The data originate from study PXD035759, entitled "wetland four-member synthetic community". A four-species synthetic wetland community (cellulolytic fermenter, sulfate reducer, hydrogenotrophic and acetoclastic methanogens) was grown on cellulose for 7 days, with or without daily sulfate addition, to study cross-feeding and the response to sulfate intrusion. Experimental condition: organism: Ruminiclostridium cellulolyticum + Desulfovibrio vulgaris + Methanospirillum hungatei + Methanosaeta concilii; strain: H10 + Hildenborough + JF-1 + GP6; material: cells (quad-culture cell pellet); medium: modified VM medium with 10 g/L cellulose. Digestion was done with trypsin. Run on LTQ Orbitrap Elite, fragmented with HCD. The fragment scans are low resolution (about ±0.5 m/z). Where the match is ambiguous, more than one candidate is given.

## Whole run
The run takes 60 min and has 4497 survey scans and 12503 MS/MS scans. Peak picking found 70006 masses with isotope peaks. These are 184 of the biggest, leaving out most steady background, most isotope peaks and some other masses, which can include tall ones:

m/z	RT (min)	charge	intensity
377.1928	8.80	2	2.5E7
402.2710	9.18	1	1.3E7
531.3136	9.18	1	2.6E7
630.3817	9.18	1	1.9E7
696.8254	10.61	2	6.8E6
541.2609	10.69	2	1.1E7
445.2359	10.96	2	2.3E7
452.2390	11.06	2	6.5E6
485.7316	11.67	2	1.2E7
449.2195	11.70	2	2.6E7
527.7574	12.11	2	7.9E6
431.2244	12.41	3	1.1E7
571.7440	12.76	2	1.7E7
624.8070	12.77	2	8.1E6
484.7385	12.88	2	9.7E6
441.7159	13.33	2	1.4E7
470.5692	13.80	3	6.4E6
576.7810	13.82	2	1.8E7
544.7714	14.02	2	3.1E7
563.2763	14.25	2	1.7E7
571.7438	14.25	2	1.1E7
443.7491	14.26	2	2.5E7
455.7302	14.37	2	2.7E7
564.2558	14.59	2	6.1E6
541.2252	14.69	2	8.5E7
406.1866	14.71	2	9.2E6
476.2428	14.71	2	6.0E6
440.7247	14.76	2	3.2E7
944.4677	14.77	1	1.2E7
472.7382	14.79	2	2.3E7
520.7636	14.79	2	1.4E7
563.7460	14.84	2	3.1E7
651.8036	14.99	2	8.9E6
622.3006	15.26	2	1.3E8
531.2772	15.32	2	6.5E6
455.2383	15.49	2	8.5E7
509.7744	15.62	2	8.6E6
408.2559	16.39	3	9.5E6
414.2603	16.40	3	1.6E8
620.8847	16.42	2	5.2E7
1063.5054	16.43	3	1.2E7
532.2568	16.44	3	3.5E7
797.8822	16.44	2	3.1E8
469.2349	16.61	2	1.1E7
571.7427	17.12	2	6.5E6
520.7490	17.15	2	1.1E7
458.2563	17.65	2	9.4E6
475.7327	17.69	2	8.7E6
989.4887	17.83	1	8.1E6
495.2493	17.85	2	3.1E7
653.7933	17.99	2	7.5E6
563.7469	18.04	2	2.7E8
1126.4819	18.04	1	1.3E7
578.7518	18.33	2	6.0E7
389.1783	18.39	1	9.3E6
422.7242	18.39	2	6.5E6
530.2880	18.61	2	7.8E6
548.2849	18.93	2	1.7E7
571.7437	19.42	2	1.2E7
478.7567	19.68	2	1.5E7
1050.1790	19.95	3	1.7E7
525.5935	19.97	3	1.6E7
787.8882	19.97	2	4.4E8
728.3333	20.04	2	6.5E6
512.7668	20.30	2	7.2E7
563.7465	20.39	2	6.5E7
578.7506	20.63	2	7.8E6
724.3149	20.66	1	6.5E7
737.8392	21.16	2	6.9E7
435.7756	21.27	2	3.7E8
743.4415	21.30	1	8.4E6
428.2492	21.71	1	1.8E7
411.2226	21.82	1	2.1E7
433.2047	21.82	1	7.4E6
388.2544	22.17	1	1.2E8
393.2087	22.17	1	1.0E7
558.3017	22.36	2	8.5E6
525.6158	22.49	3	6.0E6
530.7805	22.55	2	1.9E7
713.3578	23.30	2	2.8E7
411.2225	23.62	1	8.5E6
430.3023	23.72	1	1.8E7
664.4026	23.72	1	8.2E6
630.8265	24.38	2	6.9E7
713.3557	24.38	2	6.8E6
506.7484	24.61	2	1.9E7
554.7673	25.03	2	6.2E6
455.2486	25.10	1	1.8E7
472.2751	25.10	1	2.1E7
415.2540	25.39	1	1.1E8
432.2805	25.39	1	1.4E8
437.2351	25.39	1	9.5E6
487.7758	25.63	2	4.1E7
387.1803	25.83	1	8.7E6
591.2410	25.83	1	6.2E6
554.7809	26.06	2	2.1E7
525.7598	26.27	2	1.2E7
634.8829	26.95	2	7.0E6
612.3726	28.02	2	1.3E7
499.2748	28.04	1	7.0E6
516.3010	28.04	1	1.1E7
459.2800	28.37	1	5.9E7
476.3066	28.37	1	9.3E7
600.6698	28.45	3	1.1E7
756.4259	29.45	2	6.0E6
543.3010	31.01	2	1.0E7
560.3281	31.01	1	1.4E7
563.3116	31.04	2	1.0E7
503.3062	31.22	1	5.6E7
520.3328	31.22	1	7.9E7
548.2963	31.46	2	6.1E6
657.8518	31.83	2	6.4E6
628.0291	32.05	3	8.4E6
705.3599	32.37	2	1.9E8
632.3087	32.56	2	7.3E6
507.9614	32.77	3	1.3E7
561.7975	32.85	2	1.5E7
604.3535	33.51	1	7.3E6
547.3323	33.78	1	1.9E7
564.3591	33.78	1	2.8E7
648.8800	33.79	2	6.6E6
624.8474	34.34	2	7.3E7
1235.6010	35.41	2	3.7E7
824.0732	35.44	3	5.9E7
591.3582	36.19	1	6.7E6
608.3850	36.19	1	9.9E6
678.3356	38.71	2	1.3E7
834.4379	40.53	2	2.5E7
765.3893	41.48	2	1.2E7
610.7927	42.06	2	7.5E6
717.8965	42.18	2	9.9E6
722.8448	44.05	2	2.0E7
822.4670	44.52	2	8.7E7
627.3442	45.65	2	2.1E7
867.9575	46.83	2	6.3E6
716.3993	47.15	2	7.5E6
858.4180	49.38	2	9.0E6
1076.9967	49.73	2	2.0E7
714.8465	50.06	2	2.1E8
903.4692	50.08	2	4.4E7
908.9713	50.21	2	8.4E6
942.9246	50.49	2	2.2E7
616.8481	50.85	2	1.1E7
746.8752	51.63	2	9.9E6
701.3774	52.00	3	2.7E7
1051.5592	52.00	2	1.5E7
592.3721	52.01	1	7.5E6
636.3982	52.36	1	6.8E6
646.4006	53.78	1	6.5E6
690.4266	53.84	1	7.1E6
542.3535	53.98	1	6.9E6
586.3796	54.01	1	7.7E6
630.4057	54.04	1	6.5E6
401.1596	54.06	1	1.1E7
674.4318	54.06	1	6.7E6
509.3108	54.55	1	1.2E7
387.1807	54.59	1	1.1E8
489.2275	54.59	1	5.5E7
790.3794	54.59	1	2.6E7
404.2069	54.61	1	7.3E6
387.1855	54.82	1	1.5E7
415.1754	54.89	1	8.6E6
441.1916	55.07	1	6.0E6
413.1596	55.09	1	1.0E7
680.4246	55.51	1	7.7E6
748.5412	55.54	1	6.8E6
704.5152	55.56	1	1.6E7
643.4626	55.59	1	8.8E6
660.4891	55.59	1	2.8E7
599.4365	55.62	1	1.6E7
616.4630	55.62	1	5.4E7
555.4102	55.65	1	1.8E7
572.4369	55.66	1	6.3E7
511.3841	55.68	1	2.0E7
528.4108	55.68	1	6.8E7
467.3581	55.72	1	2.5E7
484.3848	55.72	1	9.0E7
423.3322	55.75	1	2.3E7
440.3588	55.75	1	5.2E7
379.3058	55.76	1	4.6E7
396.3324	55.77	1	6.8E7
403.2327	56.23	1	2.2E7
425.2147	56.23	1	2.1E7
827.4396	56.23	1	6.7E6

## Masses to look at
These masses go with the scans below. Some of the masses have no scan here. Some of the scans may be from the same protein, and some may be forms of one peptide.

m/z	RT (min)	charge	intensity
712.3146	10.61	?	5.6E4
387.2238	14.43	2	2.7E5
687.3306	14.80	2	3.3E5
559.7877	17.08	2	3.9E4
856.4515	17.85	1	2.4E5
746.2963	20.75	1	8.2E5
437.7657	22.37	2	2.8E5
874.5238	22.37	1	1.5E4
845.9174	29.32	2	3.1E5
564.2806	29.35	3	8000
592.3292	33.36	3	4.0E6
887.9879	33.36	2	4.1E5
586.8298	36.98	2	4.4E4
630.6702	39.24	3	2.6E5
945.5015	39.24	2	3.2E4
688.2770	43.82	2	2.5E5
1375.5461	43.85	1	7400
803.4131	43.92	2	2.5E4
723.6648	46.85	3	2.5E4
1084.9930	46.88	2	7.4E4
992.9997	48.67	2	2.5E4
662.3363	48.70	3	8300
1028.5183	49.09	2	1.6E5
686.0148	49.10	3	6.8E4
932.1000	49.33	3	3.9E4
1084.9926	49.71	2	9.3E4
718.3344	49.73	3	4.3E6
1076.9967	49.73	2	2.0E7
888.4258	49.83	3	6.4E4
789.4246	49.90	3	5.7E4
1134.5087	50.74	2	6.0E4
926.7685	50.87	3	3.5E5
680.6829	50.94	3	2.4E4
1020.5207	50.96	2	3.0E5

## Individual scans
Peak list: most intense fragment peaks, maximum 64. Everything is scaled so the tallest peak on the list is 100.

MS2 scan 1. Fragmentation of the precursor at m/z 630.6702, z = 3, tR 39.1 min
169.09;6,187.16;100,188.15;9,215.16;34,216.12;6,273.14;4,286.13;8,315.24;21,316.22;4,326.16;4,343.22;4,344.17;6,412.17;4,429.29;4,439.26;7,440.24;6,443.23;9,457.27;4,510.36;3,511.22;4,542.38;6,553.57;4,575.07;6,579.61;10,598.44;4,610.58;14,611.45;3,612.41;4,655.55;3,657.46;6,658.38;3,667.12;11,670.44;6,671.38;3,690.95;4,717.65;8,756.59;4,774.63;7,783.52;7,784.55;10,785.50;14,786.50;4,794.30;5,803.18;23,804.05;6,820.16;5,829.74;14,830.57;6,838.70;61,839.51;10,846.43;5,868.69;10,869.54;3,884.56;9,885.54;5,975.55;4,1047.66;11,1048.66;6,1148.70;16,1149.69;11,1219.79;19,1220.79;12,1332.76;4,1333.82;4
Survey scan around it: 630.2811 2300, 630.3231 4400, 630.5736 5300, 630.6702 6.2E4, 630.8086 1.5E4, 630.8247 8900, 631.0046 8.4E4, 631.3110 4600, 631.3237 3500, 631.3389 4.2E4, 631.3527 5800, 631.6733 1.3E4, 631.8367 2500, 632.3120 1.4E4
Proposed peptide: DVAGNTLATYVQDVKPAK
Certainty: 0.99
Annotation:
315.24 → y3
542.38 → y5
657.46 → y6
785.50 → y7
884.56 → y8
1047.66 → y9
1148.70 → y10
575.07 → y10++
1219.79 → y11
610.58 → y11++
1332.76 → y12
667.12 → y12++
717.65 → y13++
774.63 → y14++
803.18 → y15++
838.70 → y16++
215.16 → b2
286.13 → b3
343.22 → b4
457.27 → b5
829.74 → y16-H2O++
439.26 → b5-H2O
187.16 → a2
429.29 → a5
443.23 → y4 or y8++
658.38 → y6 isotope
786.50 → y7 isotope
885.54 → y8 isotope
1048.66 → y9 isotope
1149.69 → y10 isotope
1220.79 → y11 isotope
1333.82 → y12 isotope

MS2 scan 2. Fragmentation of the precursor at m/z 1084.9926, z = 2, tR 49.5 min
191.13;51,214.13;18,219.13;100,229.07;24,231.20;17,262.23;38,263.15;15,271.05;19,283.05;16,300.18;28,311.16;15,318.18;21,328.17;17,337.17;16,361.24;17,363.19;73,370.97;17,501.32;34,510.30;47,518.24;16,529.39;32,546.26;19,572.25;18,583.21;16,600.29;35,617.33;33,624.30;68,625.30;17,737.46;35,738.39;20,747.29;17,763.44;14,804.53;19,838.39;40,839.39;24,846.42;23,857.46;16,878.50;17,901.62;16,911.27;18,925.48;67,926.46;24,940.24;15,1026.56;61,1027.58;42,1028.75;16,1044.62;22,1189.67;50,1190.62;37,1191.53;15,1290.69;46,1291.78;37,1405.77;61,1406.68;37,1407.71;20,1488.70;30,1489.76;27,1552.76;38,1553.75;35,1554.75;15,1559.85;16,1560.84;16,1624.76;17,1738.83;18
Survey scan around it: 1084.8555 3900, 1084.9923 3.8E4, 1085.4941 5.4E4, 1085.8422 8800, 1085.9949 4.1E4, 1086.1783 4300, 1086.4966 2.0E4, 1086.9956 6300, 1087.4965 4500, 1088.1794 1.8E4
Proposed peptide: AFVNNAM[Oxidation]DTYTSTLNFTDK
Certainty: 0.99
Annotation:
262.23 → y2
363.19 → y3
510.30 → y4
624.30 → y5
737.46 → y6
838.39 → y7
925.48 → y8
1026.56 → y9
1189.67 → y10
1290.69 → y11
1405.77 → y12
1552.76 → y13
219.13 → b2
318.18 → b3
546.26 → b5
617.33 → b6
300.18 → b3-H2O
600.29 → b6-NH3
747.29 → b7-NH3
191.13 → a2
518.24 → a5
625.30 → y5 isotope
738.39 → y6 isotope
839.39 → y7 isotope
1027.58 → y9 isotope
1190.62 → y10 isotope
1291.78 → y11 isotope
1406.68 → y12 isotope
1553.75 → y13 isotope

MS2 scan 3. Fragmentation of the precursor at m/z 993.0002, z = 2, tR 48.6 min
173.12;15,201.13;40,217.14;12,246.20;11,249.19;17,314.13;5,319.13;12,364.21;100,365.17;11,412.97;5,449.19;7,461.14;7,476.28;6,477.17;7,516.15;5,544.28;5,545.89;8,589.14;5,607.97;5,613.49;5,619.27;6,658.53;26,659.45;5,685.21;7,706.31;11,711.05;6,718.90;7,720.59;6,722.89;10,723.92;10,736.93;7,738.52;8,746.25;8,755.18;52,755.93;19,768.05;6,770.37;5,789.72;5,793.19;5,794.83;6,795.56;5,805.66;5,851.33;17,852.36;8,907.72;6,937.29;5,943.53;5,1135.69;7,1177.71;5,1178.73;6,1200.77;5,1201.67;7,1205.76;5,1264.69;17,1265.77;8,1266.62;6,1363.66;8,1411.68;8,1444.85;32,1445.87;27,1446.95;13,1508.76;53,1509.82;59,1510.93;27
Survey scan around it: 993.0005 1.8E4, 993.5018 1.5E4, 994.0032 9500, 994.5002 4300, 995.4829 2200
Proposed peptide: SIYIPFSEQM[Oxidation]DPTTLVK
Certainty: 0.99
Annotation:
246.20 → y2
658.53 → y6
1177.71 → y10
1264.69 → y11
1411.68 → y12
706.31 → y12++
1508.76 → y13
755.18 → y13++
201.13 → b2
364.21 → b3
477.17 → b4
544.28 → y5-NH3
173.12 → a2
365.17 → b3 isotope
659.45 → y6 isotope
1265.77 → y11 isotope
1509.82 → y13 isotope

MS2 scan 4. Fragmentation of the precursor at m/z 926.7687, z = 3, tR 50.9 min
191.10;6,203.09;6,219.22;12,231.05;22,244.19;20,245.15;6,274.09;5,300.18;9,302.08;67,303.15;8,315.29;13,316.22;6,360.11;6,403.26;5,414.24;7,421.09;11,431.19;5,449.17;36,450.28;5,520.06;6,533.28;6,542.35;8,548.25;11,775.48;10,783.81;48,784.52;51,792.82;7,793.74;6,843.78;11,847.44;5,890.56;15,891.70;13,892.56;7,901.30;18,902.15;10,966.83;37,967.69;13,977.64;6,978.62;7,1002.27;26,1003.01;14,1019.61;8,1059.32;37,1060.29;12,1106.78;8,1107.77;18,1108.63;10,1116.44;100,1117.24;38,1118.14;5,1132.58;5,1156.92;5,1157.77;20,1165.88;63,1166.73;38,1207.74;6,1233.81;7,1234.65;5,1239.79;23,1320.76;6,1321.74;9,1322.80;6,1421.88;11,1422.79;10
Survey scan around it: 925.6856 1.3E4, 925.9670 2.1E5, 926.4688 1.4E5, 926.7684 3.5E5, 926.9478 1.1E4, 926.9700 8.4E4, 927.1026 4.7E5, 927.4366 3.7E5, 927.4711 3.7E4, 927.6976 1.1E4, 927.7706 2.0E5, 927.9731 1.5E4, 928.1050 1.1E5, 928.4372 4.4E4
Proposed peptide: DDAFVNNAMDTYTSTLNFTDKVAPK
Certainty: 0.99
Annotation:
244.19 → y2
315.29 → y3
414.24 → y4
542.35 → y5
1019.61 → y9
1132.58 → y10
1233.81 → y11
1320.76 → y12
1421.88 → y13
792.82 → y14++
843.78 → y15++
901.30 → y16++
966.83 → y17++
1059.32 → y19++
1116.44 → y20++
1165.88 → y21++
231.05 → b2
302.08 → b3
449.17 → b4
548.25 → b5
847.44 → b8
431.19 → b4-H2O
203.09 → a2
274.09 → a3
421.09 → a4
1002.27 → y18++ or b18-H2O++
450.28 → b4 isotope
1234.65 → y11 isotope
1422.79 → y13 isotope

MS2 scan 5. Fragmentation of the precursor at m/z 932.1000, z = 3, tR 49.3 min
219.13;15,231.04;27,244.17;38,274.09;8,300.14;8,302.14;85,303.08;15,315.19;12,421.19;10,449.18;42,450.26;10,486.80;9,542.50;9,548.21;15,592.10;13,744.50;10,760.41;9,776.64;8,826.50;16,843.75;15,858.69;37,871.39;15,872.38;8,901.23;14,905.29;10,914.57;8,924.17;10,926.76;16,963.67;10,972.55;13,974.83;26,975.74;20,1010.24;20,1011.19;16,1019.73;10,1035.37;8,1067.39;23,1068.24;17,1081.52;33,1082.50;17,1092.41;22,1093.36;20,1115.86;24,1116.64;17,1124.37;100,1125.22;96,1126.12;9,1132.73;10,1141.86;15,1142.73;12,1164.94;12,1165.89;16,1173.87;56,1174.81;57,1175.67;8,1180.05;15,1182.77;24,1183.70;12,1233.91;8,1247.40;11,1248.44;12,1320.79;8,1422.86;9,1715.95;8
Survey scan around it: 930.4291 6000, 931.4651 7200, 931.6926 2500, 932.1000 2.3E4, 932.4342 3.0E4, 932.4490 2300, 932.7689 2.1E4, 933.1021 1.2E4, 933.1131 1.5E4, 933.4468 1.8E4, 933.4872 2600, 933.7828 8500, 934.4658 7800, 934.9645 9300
Compared with scan 4, this peptide measures about 15.99 Da heavier. The peaks in common include that scan's y3, y5, y9, y10, y11, y12, y15++ and y16++. Shifted by that mass, divided by the ion's charge: that scan's y17++ to 974.83, y19++ to 1067.39, y20++ to 1124.37, y21++ to 1173.87.
Proposed peptide: DDAFVNNAM[Oxidation]DTYTSTLNFTDKVAPK
Certainty: 0.99
Annotation:
244.17 → y2
315.19 → y3
542.50 → y5
905.29 → y8
1019.73 → y9
1132.73 → y10
1233.91 → y11
1320.79 → y12
843.75 → y15++
901.23 → y16++
974.83 → y17++
1010.24 → y18++
1067.39 → y19++
1124.37 → y20++
1173.87 → y21++
1247.40 → y22++
231.04 → b2
302.14 → b3
449.18 → b4
548.21 → b5
1092.41 → b10-NH3
274.09 → a3
421.19 → a4
1081.52 → a10
450.26 → b4 isotope

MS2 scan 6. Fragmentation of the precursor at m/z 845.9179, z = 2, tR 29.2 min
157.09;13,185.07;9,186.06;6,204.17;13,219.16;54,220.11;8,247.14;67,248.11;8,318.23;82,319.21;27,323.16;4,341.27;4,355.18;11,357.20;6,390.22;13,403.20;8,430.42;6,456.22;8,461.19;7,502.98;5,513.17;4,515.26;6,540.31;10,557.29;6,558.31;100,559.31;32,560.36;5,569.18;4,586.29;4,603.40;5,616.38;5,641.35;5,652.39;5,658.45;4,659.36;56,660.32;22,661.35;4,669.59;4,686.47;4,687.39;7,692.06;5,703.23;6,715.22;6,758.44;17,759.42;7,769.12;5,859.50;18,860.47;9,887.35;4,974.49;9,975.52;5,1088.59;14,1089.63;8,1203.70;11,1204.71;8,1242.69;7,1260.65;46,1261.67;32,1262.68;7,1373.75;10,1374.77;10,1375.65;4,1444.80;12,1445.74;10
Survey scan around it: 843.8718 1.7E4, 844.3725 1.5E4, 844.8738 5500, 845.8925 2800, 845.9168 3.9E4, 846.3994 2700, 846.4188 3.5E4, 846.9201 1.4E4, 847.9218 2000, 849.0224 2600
Proposed peptide: FVALGDNDTVTPAADGK
Certainty: 0.99
Annotation:
204.17 → y2
319.21 → y3
390.22 → y4
461.19 → y5
558.31 → y6
659.36 → y7
758.44 → y8
859.50 → y9
430.42 → y9++
974.49 → y10
1088.59 → y11
1203.70 → y12
1260.65 → y13
1373.75 → y14
687.39 → y14++
1444.80 → y15
247.14 → b2
318.23 → b3
603.40 → b6
540.31 → y6-H2O
641.35 → y7-H2O
1242.69 → y13-H2O
586.29 → b6-NH3
219.16 → a2
403.20 → a4
559.31 → y6 isotope
660.32 → y7 isotope
759.42 → y8 isotope
860.47 → y9 isotope
975.52 → y10 isotope
1089.63 → y11 isotope
1204.71 → y12 isotope
1261.67 → y13 isotope
1374.77 → y14 isotope
1445.74 → y15 isotope

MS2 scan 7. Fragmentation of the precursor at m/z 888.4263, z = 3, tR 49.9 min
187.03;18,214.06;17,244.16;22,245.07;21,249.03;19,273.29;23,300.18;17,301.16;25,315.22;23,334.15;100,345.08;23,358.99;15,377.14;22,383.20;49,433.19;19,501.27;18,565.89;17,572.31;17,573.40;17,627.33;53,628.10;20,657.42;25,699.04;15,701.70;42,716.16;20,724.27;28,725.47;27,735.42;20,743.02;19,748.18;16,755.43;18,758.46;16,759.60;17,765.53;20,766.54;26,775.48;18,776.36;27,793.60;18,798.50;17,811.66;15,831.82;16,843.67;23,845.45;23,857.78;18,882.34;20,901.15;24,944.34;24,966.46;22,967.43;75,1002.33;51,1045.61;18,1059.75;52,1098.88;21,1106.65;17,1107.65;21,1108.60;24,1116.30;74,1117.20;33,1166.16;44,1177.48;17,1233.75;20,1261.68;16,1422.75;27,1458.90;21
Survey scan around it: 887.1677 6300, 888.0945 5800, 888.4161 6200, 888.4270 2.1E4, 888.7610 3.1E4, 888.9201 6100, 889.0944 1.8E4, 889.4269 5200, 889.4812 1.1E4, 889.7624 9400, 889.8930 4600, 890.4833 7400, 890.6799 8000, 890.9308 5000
Against scan 4, the neutral mass is about 115.03 Da lighter. Recurring here: that scan's y2, y3, y11, y15++, y16++, y17++ and y20++. Shifted by that mass: scan 4's b3 to 187.03 (b2 here), b4 to 334.15 (b3 here), b5 to 433.19 (b4 here).
Proposed peptide: DAFVNNAMDTYTSTLNFTDKVAPK
Certainty: 0.99
Annotation:
244.16 → y2
315.22 → y3
657.42 → y6
758.46 → y7
1233.75 → y11
843.67 → y15++
901.15 → y16++
966.46 → y17++
1002.33 → y18++
1116.30 → y20++
187.03 → b2
334.15 → b3
433.19 → b4
716.16 → b13++
766.54 → b14++
845.45 → b8-H2O

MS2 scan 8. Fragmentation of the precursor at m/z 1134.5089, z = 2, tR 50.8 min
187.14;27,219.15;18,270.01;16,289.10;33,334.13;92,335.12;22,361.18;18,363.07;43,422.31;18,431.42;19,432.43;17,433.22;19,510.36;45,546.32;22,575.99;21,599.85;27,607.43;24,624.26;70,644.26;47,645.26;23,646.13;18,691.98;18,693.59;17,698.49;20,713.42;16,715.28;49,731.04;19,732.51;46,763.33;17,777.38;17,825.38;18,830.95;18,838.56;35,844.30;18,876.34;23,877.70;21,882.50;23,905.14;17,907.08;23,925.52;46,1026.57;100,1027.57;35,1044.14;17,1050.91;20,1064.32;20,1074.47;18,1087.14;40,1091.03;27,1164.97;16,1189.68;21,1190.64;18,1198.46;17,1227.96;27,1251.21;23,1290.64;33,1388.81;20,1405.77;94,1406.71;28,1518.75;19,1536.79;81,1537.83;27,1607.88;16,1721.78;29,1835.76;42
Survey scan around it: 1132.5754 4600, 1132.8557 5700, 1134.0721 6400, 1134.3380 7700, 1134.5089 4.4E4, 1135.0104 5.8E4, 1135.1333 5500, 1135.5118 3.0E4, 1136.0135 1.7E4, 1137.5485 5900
Compared with scan 7, this peptide measures about 395.25 Da lighter. Shared peaks include scan 7's b2, b3 and b4. Moved by the same mass: that scan's y7 to 363.07 (y3 here), y11 to 838.56 (y7 here).
Proposed peptide: DAFVNNAMDTYTSTLNFTDK
Certainty: 0.99
Annotation:
363.07 → y3
510.36 → y4
624.26 → y5
838.56 → y7
925.52 → y8
1026.57 → y9
1189.68 → y10
1290.64 → y11
1405.77 → y12
1536.79 → y13
1607.88 → y14
1721.78 → y15
1835.76 → y16
187.14 → b2
334.13 → b3
433.22 → b4
732.51 → b7
607.43 → y5-NH3
1518.75 → y13-H2O
644.26 → b6-NH3
715.28 → b7-NH3
645.26 → b6-NH3 isotope
1027.57 → y9 isotope
1190.64 → y10 isotope
1406.71 → y12 isotope
1537.83 → y13 isotope

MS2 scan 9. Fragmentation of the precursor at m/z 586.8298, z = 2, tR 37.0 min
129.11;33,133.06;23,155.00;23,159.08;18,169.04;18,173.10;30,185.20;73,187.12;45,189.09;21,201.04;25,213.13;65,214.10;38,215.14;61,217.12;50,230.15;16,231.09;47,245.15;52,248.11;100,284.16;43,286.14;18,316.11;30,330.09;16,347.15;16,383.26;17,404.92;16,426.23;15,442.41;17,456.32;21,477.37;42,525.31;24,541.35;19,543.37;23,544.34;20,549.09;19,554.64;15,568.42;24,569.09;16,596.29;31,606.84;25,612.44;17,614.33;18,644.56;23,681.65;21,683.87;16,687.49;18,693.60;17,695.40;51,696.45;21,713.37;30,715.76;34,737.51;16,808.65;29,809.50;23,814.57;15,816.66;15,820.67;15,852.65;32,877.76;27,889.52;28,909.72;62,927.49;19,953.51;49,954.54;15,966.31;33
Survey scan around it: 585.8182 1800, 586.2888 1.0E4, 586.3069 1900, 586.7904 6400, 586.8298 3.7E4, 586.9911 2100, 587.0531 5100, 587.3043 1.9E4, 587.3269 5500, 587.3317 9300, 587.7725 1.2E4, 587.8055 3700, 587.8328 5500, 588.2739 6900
Proposed peptide: VIAVTGATLVND
Certainty: 0.99
Annotation:
248.11 → y2
347.15 → y3
889.52 → y9
213.13 → b2
284.16 → b3
383.26 → b4
541.35 → b6
612.44 → b7
713.37 → b8
330.09 → y3-NH3
614.33 → y6-H2O
695.40 → b8-H2O
185.20 → a2
456.32 → a5
696.45 → b8-H2O isotope

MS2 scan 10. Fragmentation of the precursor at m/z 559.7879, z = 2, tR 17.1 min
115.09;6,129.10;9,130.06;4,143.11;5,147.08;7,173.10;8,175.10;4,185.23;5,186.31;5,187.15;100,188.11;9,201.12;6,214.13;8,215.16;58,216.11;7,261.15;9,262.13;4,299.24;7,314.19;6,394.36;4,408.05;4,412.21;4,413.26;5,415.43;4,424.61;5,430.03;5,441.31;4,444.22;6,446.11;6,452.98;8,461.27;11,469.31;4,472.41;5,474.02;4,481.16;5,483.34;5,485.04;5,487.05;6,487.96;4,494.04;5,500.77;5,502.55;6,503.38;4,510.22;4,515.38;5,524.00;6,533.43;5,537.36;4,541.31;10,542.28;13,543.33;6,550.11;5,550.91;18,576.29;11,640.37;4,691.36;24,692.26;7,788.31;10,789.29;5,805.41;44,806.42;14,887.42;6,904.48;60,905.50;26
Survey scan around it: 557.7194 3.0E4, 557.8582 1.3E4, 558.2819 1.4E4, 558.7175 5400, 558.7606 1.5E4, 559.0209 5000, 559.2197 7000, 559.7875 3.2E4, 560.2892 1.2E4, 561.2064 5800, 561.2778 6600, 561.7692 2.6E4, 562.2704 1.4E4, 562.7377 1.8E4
Proposed peptide: TLVNDDSLNK
Certainty: 0.99
Annotation:
147.08 → y1
261.15 → y2
461.27 → y4
576.29 → y5
691.36 → y6
805.41 → y7
904.48 → y8
215.16 → b2
314.19 → b3
543.33 → b5
129.10 → y1-H2O
788.31 → y7-NH3
887.42 → y8-NH3
640.37 → b6-H2O
187.15 → a2
550.91 → precursor-H2O++
692.26 → y6 isotope
789.29 → y7-NH3 isotope
806.42 → y7 isotope
905.50 → y8 isotope

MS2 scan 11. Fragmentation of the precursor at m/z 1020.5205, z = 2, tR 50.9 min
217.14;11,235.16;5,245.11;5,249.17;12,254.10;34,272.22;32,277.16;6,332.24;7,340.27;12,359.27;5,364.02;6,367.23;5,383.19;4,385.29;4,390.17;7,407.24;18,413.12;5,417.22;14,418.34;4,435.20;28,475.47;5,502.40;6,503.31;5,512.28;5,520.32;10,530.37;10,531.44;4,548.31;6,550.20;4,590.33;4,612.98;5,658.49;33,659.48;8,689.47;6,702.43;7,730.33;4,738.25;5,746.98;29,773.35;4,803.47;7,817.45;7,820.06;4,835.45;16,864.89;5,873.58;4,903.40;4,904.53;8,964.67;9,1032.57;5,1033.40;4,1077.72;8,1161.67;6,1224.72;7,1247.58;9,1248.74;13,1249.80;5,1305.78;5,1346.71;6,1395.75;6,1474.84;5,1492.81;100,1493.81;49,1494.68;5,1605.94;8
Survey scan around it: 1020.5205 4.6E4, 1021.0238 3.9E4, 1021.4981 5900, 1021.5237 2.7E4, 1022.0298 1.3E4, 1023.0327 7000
Proposed peptide: ASIYIPFSEQMDPTTLVK
Certainty: 0.99
Annotation:
359.27 → y3
658.49 → y6
904.53 → y8
1032.57 → y9
1161.67 → y10
1248.74 → y11
1395.75 → y12
1492.81 → y13
746.98 → y13++
1605.94 → y14
803.47 → y14++
272.22 → b3
435.20 → b4
548.31 → b5
1474.84 → y13-H2O
254.10 → b3-H2O
417.22 → b4-H2O
530.37 → b5-H2O
407.24 → a4
520.32 → a5
418.34 → b4-H2O isotope
531.44 → b5-H2O isotope
659.48 → y6 isotope
1033.40 → y9 isotope
1493.81 → y13 isotope

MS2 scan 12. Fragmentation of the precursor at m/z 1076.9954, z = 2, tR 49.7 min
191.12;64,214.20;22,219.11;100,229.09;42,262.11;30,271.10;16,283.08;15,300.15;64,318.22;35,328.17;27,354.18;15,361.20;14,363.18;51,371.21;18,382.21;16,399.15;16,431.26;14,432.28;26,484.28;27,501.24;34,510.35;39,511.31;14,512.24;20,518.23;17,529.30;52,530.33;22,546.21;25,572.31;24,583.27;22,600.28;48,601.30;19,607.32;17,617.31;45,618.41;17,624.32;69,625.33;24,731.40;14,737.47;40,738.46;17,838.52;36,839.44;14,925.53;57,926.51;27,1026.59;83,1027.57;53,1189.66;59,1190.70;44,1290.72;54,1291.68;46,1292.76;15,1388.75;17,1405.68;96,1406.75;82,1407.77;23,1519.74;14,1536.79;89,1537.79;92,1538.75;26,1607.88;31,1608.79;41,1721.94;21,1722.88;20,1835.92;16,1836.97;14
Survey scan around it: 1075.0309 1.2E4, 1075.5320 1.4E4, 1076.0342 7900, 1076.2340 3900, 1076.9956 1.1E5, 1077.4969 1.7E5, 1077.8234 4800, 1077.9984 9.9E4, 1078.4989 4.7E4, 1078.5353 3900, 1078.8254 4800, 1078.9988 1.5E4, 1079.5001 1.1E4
Against scan 2, the neutral mass is about 15.99 Da lighter. Shared peaks include scan 2's y5, y6, y7, y8, y9, y10, y11 and y12. Shifted by that mass: that scan's y13 to 1536.79.
Proposed peptide: AFVNNAMDTYTSTLNFTDK
Certainty: 0.99
Annotation:
262.11 → y2
363.18 → y3
510.35 → y4
624.32 → y5
737.47 → y6
838.52 → y7
925.53 → y8
1026.59 → y9
1189.66 → y10
1290.72 → y11
1405.68 → y12
1536.79 → y13
1607.88 → y14
1721.94 → y15
1835.92 → y16
219.11 → b2
318.22 → b3
432.28 → b4
546.21 → b5
617.31 → b6
607.32 → y5-NH3
1519.74 → y13-NH3
300.15 → b3-H2O
529.30 → b5-NH3
600.28 → b6-NH3
731.40 → b7-NH3
191.12 → a2
1388.75 → y12-NH3 or a13
511.31 → y4 isotope
530.33 → b5-NH3 isotope
601.30 → b6-NH3 isotope
618.41 → b6 isotope
625.33 → y5 isotope
738.46 → y6 isotope
839.44 → y7 isotope
926.51 → y8 isotope
1027.57 → y9 isotope
1190.70 → y10 isotope
1291.68 → y11 isotope
1406.75 → y12 isotope
1537.79 → y13 isotope
1722.88 → y15 isotope
1836.97 → y16 isotope

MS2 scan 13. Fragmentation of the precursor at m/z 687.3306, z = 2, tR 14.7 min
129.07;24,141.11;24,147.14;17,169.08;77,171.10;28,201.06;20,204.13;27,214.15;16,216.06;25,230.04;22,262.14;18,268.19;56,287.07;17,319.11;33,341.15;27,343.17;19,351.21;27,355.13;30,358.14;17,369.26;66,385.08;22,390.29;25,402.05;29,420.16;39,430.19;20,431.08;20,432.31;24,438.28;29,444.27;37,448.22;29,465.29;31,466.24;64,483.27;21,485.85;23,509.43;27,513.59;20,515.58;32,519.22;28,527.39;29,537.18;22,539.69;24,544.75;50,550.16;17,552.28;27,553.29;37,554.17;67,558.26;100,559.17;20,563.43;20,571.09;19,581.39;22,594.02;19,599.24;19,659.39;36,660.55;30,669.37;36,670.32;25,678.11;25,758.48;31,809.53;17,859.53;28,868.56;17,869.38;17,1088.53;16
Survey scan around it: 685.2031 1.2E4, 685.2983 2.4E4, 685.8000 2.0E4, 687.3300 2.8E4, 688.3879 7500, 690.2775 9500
Compared with scan 6, the neutral mass is about 317.17 Da lighter. Recurring here: that scan's y2, y3, y4, y6, y7, y8, y9 and y11.
Proposed peptide: LGDNDTVTPAADGK
Certainty: 0.99
Annotation:
147.14 → y1
204.13 → y2
319.11 → y3
390.29 → y4
558.26 → y6
659.39 → y7
758.48 → y8
859.53 → y9
1088.53 → y11
544.75 → y11++
171.10 → b2
129.07 → y1-H2O
268.19 → b3-H2O
599.24 → b6-NH3
559.17 → y6 isotope

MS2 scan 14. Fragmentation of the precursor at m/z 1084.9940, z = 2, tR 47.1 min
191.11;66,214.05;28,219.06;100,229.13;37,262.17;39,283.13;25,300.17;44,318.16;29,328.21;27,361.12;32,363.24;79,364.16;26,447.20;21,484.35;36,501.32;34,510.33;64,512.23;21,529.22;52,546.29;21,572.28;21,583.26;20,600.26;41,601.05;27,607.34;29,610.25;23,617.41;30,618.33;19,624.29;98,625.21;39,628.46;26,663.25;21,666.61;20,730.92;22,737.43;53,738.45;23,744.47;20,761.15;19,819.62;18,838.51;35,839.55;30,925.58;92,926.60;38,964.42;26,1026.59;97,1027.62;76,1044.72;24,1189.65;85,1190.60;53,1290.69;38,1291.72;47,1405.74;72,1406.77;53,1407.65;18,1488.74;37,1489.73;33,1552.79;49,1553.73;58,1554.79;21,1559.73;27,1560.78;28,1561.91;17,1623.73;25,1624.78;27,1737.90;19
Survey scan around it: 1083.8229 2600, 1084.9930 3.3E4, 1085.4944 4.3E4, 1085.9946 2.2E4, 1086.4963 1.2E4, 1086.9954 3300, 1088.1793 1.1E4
The same precursor as scan 2, but 2 min earlier. The peaks in common include scan 2's y6, y7, y8, y9, y10, y11, y12 and y13.
Proposed peptide: AFVNNAM[Oxidation]DTYTSTLNFTDK
Certainty: 0.99
Annotation:
262.17 → y2
363.24 → y3
510.33 → y4
624.29 → y5
737.43 → y6
838.51 → y7
925.58 → y8
1026.59 → y9
1189.65 → y10
1290.69 → y11
1405.74 → y12
1552.79 → y13
1623.73 → y14
1737.90 → y15
219.06 → b2
318.16 → b3
546.29 → b5
617.41 → b6
607.34 → y5-NH3
300.17 → b3-H2O
529.22 → b5-NH3
600.26 → b6-NH3
191.11 → a2
364.16 → y3 isotope
625.21 → y5 isotope
738.45 → y6 isotope
926.60 → y8 isotope
1027.62 → y9 isotope
1190.60 → y10 isotope
1406.77 → y12 isotope
1553.73 → y13 isotope
1624.78 → y14 isotope

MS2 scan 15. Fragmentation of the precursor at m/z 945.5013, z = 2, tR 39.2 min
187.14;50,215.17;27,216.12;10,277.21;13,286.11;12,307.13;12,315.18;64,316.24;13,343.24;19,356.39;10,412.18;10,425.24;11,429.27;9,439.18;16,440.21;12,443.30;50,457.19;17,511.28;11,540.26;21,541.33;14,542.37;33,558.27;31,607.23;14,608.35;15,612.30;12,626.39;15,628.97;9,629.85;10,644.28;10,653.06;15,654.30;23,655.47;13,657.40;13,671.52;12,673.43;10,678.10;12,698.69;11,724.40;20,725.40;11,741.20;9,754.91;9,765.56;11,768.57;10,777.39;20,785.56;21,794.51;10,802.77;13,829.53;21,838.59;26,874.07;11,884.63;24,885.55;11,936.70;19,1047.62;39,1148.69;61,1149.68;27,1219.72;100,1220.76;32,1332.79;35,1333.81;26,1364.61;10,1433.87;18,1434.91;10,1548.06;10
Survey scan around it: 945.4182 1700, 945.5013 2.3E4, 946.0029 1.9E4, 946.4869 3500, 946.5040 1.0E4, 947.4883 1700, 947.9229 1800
Same neutral mass as scan 1, at another charge and at about the same time. The peaks in common include scan 1's y6, y7, y8, y9, y10, y11, y12 and y16++.
Proposed peptide: DVAGNTLATYVQDVKPAK
Certainty: 0.99
Annotation:
315.18 → y3
443.30 → y4
542.37 → y5
657.40 → y6
785.56 → y7
884.63 → y8
1047.62 → y9
1148.69 → y10
1219.72 → y11
1332.79 → y12
1433.87 → y13
838.59 → y16++
215.17 → b2
286.11 → b3
343.24 → b4
457.19 → b5
558.27 → b6
671.52 → b7
425.24 → y4-H2O
768.57 → y7-NH3
439.18 → b5-H2O
540.26 → b6-H2O
654.30 → b7-NH3
724.40 → b8-H2O
187.14 → a2
429.27 → a5
936.70 → precursor-H2O++
655.47 → b7-NH3 isotope
885.55 → y8 isotope
1149.68 → y10 isotope
1220.76 → y11 isotope
1333.81 → y12 isotope
1434.91 → y13 isotope

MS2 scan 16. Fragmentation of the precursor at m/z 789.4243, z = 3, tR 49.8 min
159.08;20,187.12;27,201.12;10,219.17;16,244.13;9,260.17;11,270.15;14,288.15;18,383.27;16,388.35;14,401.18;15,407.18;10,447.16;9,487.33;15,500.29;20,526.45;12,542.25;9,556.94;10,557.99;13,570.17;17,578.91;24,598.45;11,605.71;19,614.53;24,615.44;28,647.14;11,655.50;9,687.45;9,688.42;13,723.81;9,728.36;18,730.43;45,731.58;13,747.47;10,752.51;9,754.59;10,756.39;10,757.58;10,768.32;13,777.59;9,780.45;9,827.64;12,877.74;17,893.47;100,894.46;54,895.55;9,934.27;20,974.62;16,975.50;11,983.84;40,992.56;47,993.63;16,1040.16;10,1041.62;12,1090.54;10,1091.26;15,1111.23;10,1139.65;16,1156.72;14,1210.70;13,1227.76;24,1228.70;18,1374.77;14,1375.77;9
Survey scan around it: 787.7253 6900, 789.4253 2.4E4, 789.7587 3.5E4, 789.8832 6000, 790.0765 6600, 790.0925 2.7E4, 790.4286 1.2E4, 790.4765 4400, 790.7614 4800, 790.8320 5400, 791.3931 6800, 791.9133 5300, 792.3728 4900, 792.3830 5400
Proposed peptide: SVTIVLDKNADAFVYDQVQIK
Certainty: 0.99
Annotation:
260.17 → y2
388.35 → y3
487.33 → y4
244.13 → y4++
615.44 → y5
730.43 → y6
893.47 → y7
992.56 → y8
1139.65 → y9
1210.70 → y10
877.74 → y15++
934.27 → y16++
983.84 → y17++
1040.16 → y18++
1090.54 → y19++
187.12 → b2
288.15 → b3
401.18 → b4
500.29 → b5
1041.62 → b10
1156.72 → b11
578.91 → b11++
1227.76 → b12
614.53 → b12++
1374.77 → b13
270.15 → b3-H2O
383.27 → b4-H2O
159.08 → a2
728.36 → b7 or b14-H2O++
974.62 → y17-H2O++ or y8-H2O
731.58 → y6 isotope
894.46 → y7 isotope
993.63 → y8 isotope
1228.70 → b12 isotope
1375.77 → b13 isotope

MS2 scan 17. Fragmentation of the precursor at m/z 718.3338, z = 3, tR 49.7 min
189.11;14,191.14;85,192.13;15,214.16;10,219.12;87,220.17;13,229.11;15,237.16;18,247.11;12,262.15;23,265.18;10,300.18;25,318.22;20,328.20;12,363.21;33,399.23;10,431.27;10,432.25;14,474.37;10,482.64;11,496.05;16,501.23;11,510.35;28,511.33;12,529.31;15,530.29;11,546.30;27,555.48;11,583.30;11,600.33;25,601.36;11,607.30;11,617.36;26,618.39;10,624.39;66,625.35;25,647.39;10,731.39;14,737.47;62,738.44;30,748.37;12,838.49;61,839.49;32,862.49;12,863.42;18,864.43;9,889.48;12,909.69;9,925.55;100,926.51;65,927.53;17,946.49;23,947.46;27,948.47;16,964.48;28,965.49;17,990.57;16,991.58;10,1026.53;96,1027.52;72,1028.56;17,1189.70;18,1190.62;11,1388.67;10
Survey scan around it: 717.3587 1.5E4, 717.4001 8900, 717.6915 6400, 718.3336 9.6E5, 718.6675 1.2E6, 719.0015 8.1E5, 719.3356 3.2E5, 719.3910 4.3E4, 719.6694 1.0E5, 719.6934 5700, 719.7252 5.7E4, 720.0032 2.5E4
Same neutral mass as scan 12, at another charge and at about the same time. The peaks in common include scan 12's y3, y4, y5, y6, y7, y8, y9 and y10.
Proposed peptide: AFVNNAMDTYTSTLNFTDK
Certainty: 0.99
Annotation:
262.15 → y2
363.21 → y3
510.35 → y4
624.39 → y5
737.47 → y6
838.49 → y7
925.55 → y8
1026.53 → y9
1189.70 → y10
219.12 → b2
318.22 → b3
432.25 → b4
546.30 → b5
617.36 → b6
748.37 → b7
863.42 → b8
964.48 → b9
482.64 → b9++
607.30 → y5-NH3
300.18 → b3-H2O
529.31 → b5-NH3
600.33 → b6-NH3
731.39 → b7-NH3
947.46 → b9-NH3
555.48 → b10-H2O++
191.14 → a2
946.49 → b17++ or b9-H2O
1388.67 → y12-NH3 or a13
511.33 → y4 isotope
601.36 → b6-NH3 isotope
618.39 → b6 isotope
625.35 → y5 isotope
738.44 → y6 isotope
839.49 → y7 isotope
864.43 → b8 isotope
926.51 → y8 isotope
948.47 → b9-NH3 isotope
965.49 → b9 isotope
1027.52 → y9 isotope
1190.62 → y10 isotope

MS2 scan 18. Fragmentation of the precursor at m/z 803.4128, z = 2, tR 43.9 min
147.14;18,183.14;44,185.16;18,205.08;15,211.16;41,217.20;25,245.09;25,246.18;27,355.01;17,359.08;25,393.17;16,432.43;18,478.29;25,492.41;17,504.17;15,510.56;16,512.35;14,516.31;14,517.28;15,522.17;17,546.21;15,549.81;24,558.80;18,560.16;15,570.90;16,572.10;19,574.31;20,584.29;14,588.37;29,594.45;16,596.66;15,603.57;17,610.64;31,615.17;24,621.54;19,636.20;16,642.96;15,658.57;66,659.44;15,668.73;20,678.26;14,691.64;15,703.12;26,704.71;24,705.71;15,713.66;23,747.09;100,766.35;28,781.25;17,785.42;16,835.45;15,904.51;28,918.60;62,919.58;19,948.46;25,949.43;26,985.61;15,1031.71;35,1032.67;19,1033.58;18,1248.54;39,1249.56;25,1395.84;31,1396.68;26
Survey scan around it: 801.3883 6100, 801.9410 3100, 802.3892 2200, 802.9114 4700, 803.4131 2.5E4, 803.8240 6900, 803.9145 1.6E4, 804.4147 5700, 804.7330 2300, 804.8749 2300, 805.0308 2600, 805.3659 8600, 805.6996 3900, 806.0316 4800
Relative to scan 11, the neutral mass is about 434.22 Da lighter. The peaks in common include scan 11's y3, y6, y8, y11, y12 and y13++.
Proposed peptide: IPFSEQMDPTTLVK
Certainty: 0.99
Annotation:
147.14 → y1
246.18 → y2
359.08 → y3
658.57 → y6
904.51 → y8
1248.54 → y11
1395.84 → y12
747.09 → y13++
211.16 → b2
574.31 → b5
948.46 → b8
183.14 → a2
546.21 → a5
659.44 → y6 isotope
1249.56 → y11 isotope
1396.68 → y12 isotope

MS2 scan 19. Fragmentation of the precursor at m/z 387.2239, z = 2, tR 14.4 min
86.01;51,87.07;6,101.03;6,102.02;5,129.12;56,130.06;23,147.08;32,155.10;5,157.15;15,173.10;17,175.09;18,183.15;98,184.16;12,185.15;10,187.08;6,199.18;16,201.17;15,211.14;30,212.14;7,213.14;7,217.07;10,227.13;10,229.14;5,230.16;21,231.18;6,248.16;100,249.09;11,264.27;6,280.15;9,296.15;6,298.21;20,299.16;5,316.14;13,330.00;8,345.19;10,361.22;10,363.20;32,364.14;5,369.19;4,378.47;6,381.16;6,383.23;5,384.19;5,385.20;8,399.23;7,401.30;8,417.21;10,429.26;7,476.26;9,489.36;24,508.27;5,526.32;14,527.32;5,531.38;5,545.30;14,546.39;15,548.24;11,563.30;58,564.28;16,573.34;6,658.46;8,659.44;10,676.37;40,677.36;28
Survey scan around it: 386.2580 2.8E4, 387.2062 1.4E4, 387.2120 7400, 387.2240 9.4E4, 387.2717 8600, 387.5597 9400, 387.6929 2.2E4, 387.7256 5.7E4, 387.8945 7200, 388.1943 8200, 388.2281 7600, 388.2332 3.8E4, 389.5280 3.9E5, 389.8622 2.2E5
Proposed peptide: PLSIDTK
Certainty: 0.99
Annotation:
147.08 → y1
248.16 → y2
363.20 → y3
476.26 → y4
563.30 → y5
676.37 → y6
211.14 → b2
298.21 → b3
526.32 → b5
129.12 → y1-H2O
230.16 → y2-H2O
345.19 → y3-H2O
545.30 → y5-H2O
658.46 → y6-H2O
280.15 → b3-H2O
508.27 → b5-H2O
183.15 → a2
383.23 → a4
86.01 → imm. L/I
364.14 → y3 isotope
527.32 → b5 isotope
564.28 → y5 isotope

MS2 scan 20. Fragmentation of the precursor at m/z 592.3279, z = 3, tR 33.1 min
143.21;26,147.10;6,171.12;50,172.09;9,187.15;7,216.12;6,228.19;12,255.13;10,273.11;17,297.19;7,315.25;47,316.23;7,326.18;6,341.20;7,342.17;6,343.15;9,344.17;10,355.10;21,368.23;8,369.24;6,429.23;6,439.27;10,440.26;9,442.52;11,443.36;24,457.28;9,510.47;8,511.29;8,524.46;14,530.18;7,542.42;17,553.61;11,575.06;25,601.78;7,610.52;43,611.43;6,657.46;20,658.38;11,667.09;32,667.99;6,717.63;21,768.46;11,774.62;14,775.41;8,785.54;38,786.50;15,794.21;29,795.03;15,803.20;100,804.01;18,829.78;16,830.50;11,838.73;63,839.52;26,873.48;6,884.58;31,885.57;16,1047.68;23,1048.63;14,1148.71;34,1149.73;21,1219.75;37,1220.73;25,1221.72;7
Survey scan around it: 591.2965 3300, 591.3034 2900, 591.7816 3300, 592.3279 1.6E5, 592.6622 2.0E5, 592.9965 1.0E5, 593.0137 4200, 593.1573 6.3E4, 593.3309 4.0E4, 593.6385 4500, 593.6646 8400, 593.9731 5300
Relative to scan 15, the neutral mass is about 115.03 Da lighter. The peaks in common include that scan's y5, y6, y7, y8, y9, y10, y11 and y16++. Shifted by that mass: scan 15's b3 to 171.12 (b2 here), b4 to 228.19 (b3 here).
Proposed peptide: VAGNTLATYVQDVKPAK
Certainty: 0.99
Annotation:
147.10 → y1
315.25 → y3
542.42 → y5
657.46 → y6
785.54 → y7
884.58 → y8
1047.68 → y9
1148.71 → y10
575.06 → y10++
1219.75 → y11
610.52 → y11++
717.63 → y13++
774.62 → y14++
803.20 → y15++
838.73 → y16++
171.12 → b2
228.19 → b3
297.19 → y3-H2O
768.46 → y7-NH3
794.21 → y15-H2O++
873.48 → b9-H2O
143.21 → a2
524.46 → y9++ or y5-H2O
667.09 → y12++ or b13++
658.38 → y6 isotope
786.50 → y7 isotope
885.57 → y8 isotope
1048.63 → y9 isotope
1149.73 → y10 isotope
1220.73 → y11 isotope

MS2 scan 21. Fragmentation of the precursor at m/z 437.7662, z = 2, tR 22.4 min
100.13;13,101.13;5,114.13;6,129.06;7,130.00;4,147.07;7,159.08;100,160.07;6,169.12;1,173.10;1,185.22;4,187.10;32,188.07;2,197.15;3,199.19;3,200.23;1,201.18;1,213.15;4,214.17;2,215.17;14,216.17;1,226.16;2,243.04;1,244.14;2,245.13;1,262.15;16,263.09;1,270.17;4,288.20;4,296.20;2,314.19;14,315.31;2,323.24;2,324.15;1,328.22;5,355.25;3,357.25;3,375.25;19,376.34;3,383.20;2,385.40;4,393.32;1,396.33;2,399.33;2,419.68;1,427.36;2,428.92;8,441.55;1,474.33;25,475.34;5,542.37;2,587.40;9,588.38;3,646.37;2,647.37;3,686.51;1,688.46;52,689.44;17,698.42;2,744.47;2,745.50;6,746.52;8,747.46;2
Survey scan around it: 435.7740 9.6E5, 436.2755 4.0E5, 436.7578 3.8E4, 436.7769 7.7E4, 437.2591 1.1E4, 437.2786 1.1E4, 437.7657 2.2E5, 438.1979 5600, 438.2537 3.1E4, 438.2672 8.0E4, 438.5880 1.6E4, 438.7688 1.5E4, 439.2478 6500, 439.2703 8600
Proposed peptide: SVTIVLDK
Certainty: 0.99
Annotation:
147.07 → y1
262.15 → y2
375.25 → y3
474.33 → y4
587.40 → y5
688.46 → y6
187.10 → b2
288.20 → b3
129.06 → y1-H2O
244.14 → y2-H2O
357.25 → y3-H2O
270.17 → b3-H2O
383.20 → b4-H2O
159.08 → a2
428.92 → precursor-H2O++
376.34 → y3 isotope
475.34 → y4 isotope
588.38 → y5 isotope
689.44 → y6 isotope

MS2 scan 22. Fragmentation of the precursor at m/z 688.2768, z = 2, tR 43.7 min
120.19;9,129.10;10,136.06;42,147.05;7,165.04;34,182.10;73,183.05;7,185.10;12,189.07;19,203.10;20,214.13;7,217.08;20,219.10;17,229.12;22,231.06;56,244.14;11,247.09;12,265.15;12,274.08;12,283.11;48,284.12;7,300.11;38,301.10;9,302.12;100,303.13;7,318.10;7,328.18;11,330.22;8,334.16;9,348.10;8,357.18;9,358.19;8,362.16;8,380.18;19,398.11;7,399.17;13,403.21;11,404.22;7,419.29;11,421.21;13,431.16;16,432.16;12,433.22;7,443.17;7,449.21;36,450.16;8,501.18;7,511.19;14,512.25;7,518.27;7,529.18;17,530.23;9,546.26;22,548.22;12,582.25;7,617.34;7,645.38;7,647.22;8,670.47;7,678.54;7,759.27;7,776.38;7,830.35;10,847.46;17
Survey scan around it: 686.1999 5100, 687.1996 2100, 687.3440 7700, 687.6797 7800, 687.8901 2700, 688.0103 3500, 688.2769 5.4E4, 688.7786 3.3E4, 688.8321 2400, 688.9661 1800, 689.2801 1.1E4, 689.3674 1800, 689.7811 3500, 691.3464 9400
Compared with scan 4, this peptide measures about 1402.75 Da lighter. Recurring here: scan 4's b2, b3, b4, b5 and b8.
Proposed peptide: DDAFVNNAMDTY
Certainty: 0.99
Annotation:
182.10 → y1
283.11 → y2
398.11 → y3
529.18 → y4
231.06 → b2
302.12 → b3
449.21 → b4
548.22 → b5
776.38 → b7
847.46 → b8
265.15 → y2-H2O
380.18 → y3-H2O
511.19 → y4-H2O
582.25 → y5-H2O
431.16 → b4-H2O
645.38 → b6-NH3
759.27 → b7-NH3
830.35 → b8-NH3
203.10 → a2
274.08 → a3
421.21 → a4
120.19 → imm. F
136.06 → imm. Y
450.16 → b4 isotope

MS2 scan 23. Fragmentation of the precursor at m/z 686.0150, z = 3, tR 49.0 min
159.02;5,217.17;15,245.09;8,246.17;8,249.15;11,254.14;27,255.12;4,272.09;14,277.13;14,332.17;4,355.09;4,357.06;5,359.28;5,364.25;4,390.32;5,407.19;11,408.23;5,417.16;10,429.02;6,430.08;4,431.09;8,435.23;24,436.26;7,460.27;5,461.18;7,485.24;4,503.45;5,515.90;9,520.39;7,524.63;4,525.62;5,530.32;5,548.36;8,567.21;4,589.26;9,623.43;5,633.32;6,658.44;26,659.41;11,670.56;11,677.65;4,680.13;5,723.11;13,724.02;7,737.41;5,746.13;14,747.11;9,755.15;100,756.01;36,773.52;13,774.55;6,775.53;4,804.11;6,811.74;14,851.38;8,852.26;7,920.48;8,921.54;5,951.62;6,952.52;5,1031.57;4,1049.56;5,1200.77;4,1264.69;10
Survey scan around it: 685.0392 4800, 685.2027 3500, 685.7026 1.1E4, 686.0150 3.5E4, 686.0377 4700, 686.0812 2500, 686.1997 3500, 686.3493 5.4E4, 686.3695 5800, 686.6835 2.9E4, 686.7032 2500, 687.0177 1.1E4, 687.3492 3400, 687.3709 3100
Compared with scan 11, this peptide measures about 16.00 Da heavier. Recurring here: that scan's b3, b4, b5, y3 and y6. Shifted by that mass, divided by the ion's charge: that scan's y8 to 920.48, y11 to 1264.69, y13++ to 755.15, y14++ to 811.74.
Proposed peptide: ASIYIPFSEQM[Oxidation]DPTTLVK
Certainty: 0.99
Annotation:
359.28 → y3
460.27 → y4
658.44 → y6
773.52 → y7
920.48 → y8
589.26 → y10++
1264.69 → y11
755.15 → y13++
811.74 → y14++
159.02 → b2
272.09 → b3
435.23 → b4
548.36 → b5
1031.57 → y9-NH3
515.90 → y9-H2O++
746.13 → y13-H2O++
254.14 → b3-H2O
417.16 → b4-H2O
530.32 → b5-H2O
407.19 → a4
436.26 → b4 isotope
659.41 → y6 isotope
774.55 → y7 isotope
921.54 → y8 isotope

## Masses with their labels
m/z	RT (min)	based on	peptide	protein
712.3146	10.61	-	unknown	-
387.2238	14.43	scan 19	PLSIDTK	SLH domain-containing protein (B8I1Q1)
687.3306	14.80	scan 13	LGDNDTVTPAADGK	SLH domain-containing protein (B8I1Q1)
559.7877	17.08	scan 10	TLVNDDSLNK	SLH domain-containing protein (B8I1Q1)
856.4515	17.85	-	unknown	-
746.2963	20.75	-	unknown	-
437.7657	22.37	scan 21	SVTIVLDK	SLH domain-containing protein (B8I1Q1)
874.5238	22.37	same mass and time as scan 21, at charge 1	SVTIVLDK	SLH domain-containing protein (B8I1Q1)
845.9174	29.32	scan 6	FVALGDNDTVTPAADGK	SLH domain-containing protein (B8I1Q1)
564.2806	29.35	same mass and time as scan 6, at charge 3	FVALGDNDTVTPAADGK	SLH domain-containing protein (B8I1Q1)
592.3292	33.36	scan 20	VAGNTLATYVQDVKPAK	SLH domain-containing protein (B8I1Q1)
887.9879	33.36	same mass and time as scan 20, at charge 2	VAGNTLATYVQDVKPAK	SLH domain-containing protein (B8I1Q1)
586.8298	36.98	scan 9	VIAVTGATLVND	SLH domain-containing protein (B8I1Q1)
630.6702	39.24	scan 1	DVAGNTLATYVQDVKPAK	SLH domain-containing protein (B8I1Q1)
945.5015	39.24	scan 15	DVAGNTLATYVQDVKPAK	SLH domain-containing protein (B8I1Q1)
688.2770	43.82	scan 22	DDAFVNNAMDTY	SLH domain-containing protein (B8I1Q1)
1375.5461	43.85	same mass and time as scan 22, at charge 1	DDAFVNNAMDTY	SLH domain-containing protein (B8I1Q1)
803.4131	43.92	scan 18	IPFSEQMDPTTLVK	SLH domain-containing protein (B8I1Q1)
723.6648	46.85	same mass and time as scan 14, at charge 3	AFVNNAM[Oxidation]DTYTSTLNFTDK	SLH domain-containing protein (B8I1Q1)
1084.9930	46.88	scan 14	AFVNNAM[Oxidation]DTYTSTLNFTDK	SLH domain-containing protein (B8I1Q1)
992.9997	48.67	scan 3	SIYIPFSEQM[Oxidation]DPTTLVK	SLH domain-containing protein (B8I1Q1)
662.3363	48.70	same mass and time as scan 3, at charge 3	SIYIPFSEQM[Oxidation]DPTTLVK	SLH domain-containing protein (B8I1Q1)
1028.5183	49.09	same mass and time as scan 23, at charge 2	ASIYIPFSEQM[Oxidation]DPTTLVK	SLH domain-containing protein (B8I1Q1)
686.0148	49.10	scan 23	ASIYIPFSEQM[Oxidation]DPTTLVK	SLH domain-containing protein (B8I1Q1)
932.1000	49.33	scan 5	DDAFVNNAM[Oxidation]DTYTSTLNFTDKVAPK	SLH domain-containing protein (B8I1Q1)
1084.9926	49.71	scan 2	AFVNNAM[Oxidation]DTYTSTLNFTDK	SLH domain-containing protein (B8I1Q1)
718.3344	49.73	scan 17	AFVNNAMDTYTSTLNFTDK	SLH domain-containing protein (B8I1Q1)
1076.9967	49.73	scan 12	AFVNNAMDTYTSTLNFTDK	SLH domain-containing protein (B8I1Q1)
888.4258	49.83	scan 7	DAFVNNAMDTYTSTLNFTDKVAPK	SLH domain-containing protein (B8I1Q1)
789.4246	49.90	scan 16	SVTIVLDKNADAFVYDQVQIK	SLH domain-containing protein (B8I1Q1)
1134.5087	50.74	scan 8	DAFVNNAMDTYTSTLNFTDK	SLH domain-containing protein (B8I1Q1)
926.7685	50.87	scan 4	DDAFVNNAMDTYTSTLNFTDKVAPK	SLH domain-containing protein (B8I1Q1)
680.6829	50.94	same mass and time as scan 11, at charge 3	ASIYIPFSEQMDPTTLVK	SLH domain-containing protein (B8I1Q1)
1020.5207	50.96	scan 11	ASIYIPFSEQMDPTTLVK	SLH domain-containing protein (B8I1Q1)

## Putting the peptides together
- Scans 1, 2, 3, 4, 5, 6, 7, 8, 9, 10, 11, 12, 13, 14, 15, 16, 17, 18, 19, 20, 21, 22 and 23: 17 peptides of SLH domain-containing protein (Ccel_3398, B8I1Q1). These scans cover residues 587-603, 626-650, 672-689, 699-743 and 749-766 of its 974 residues.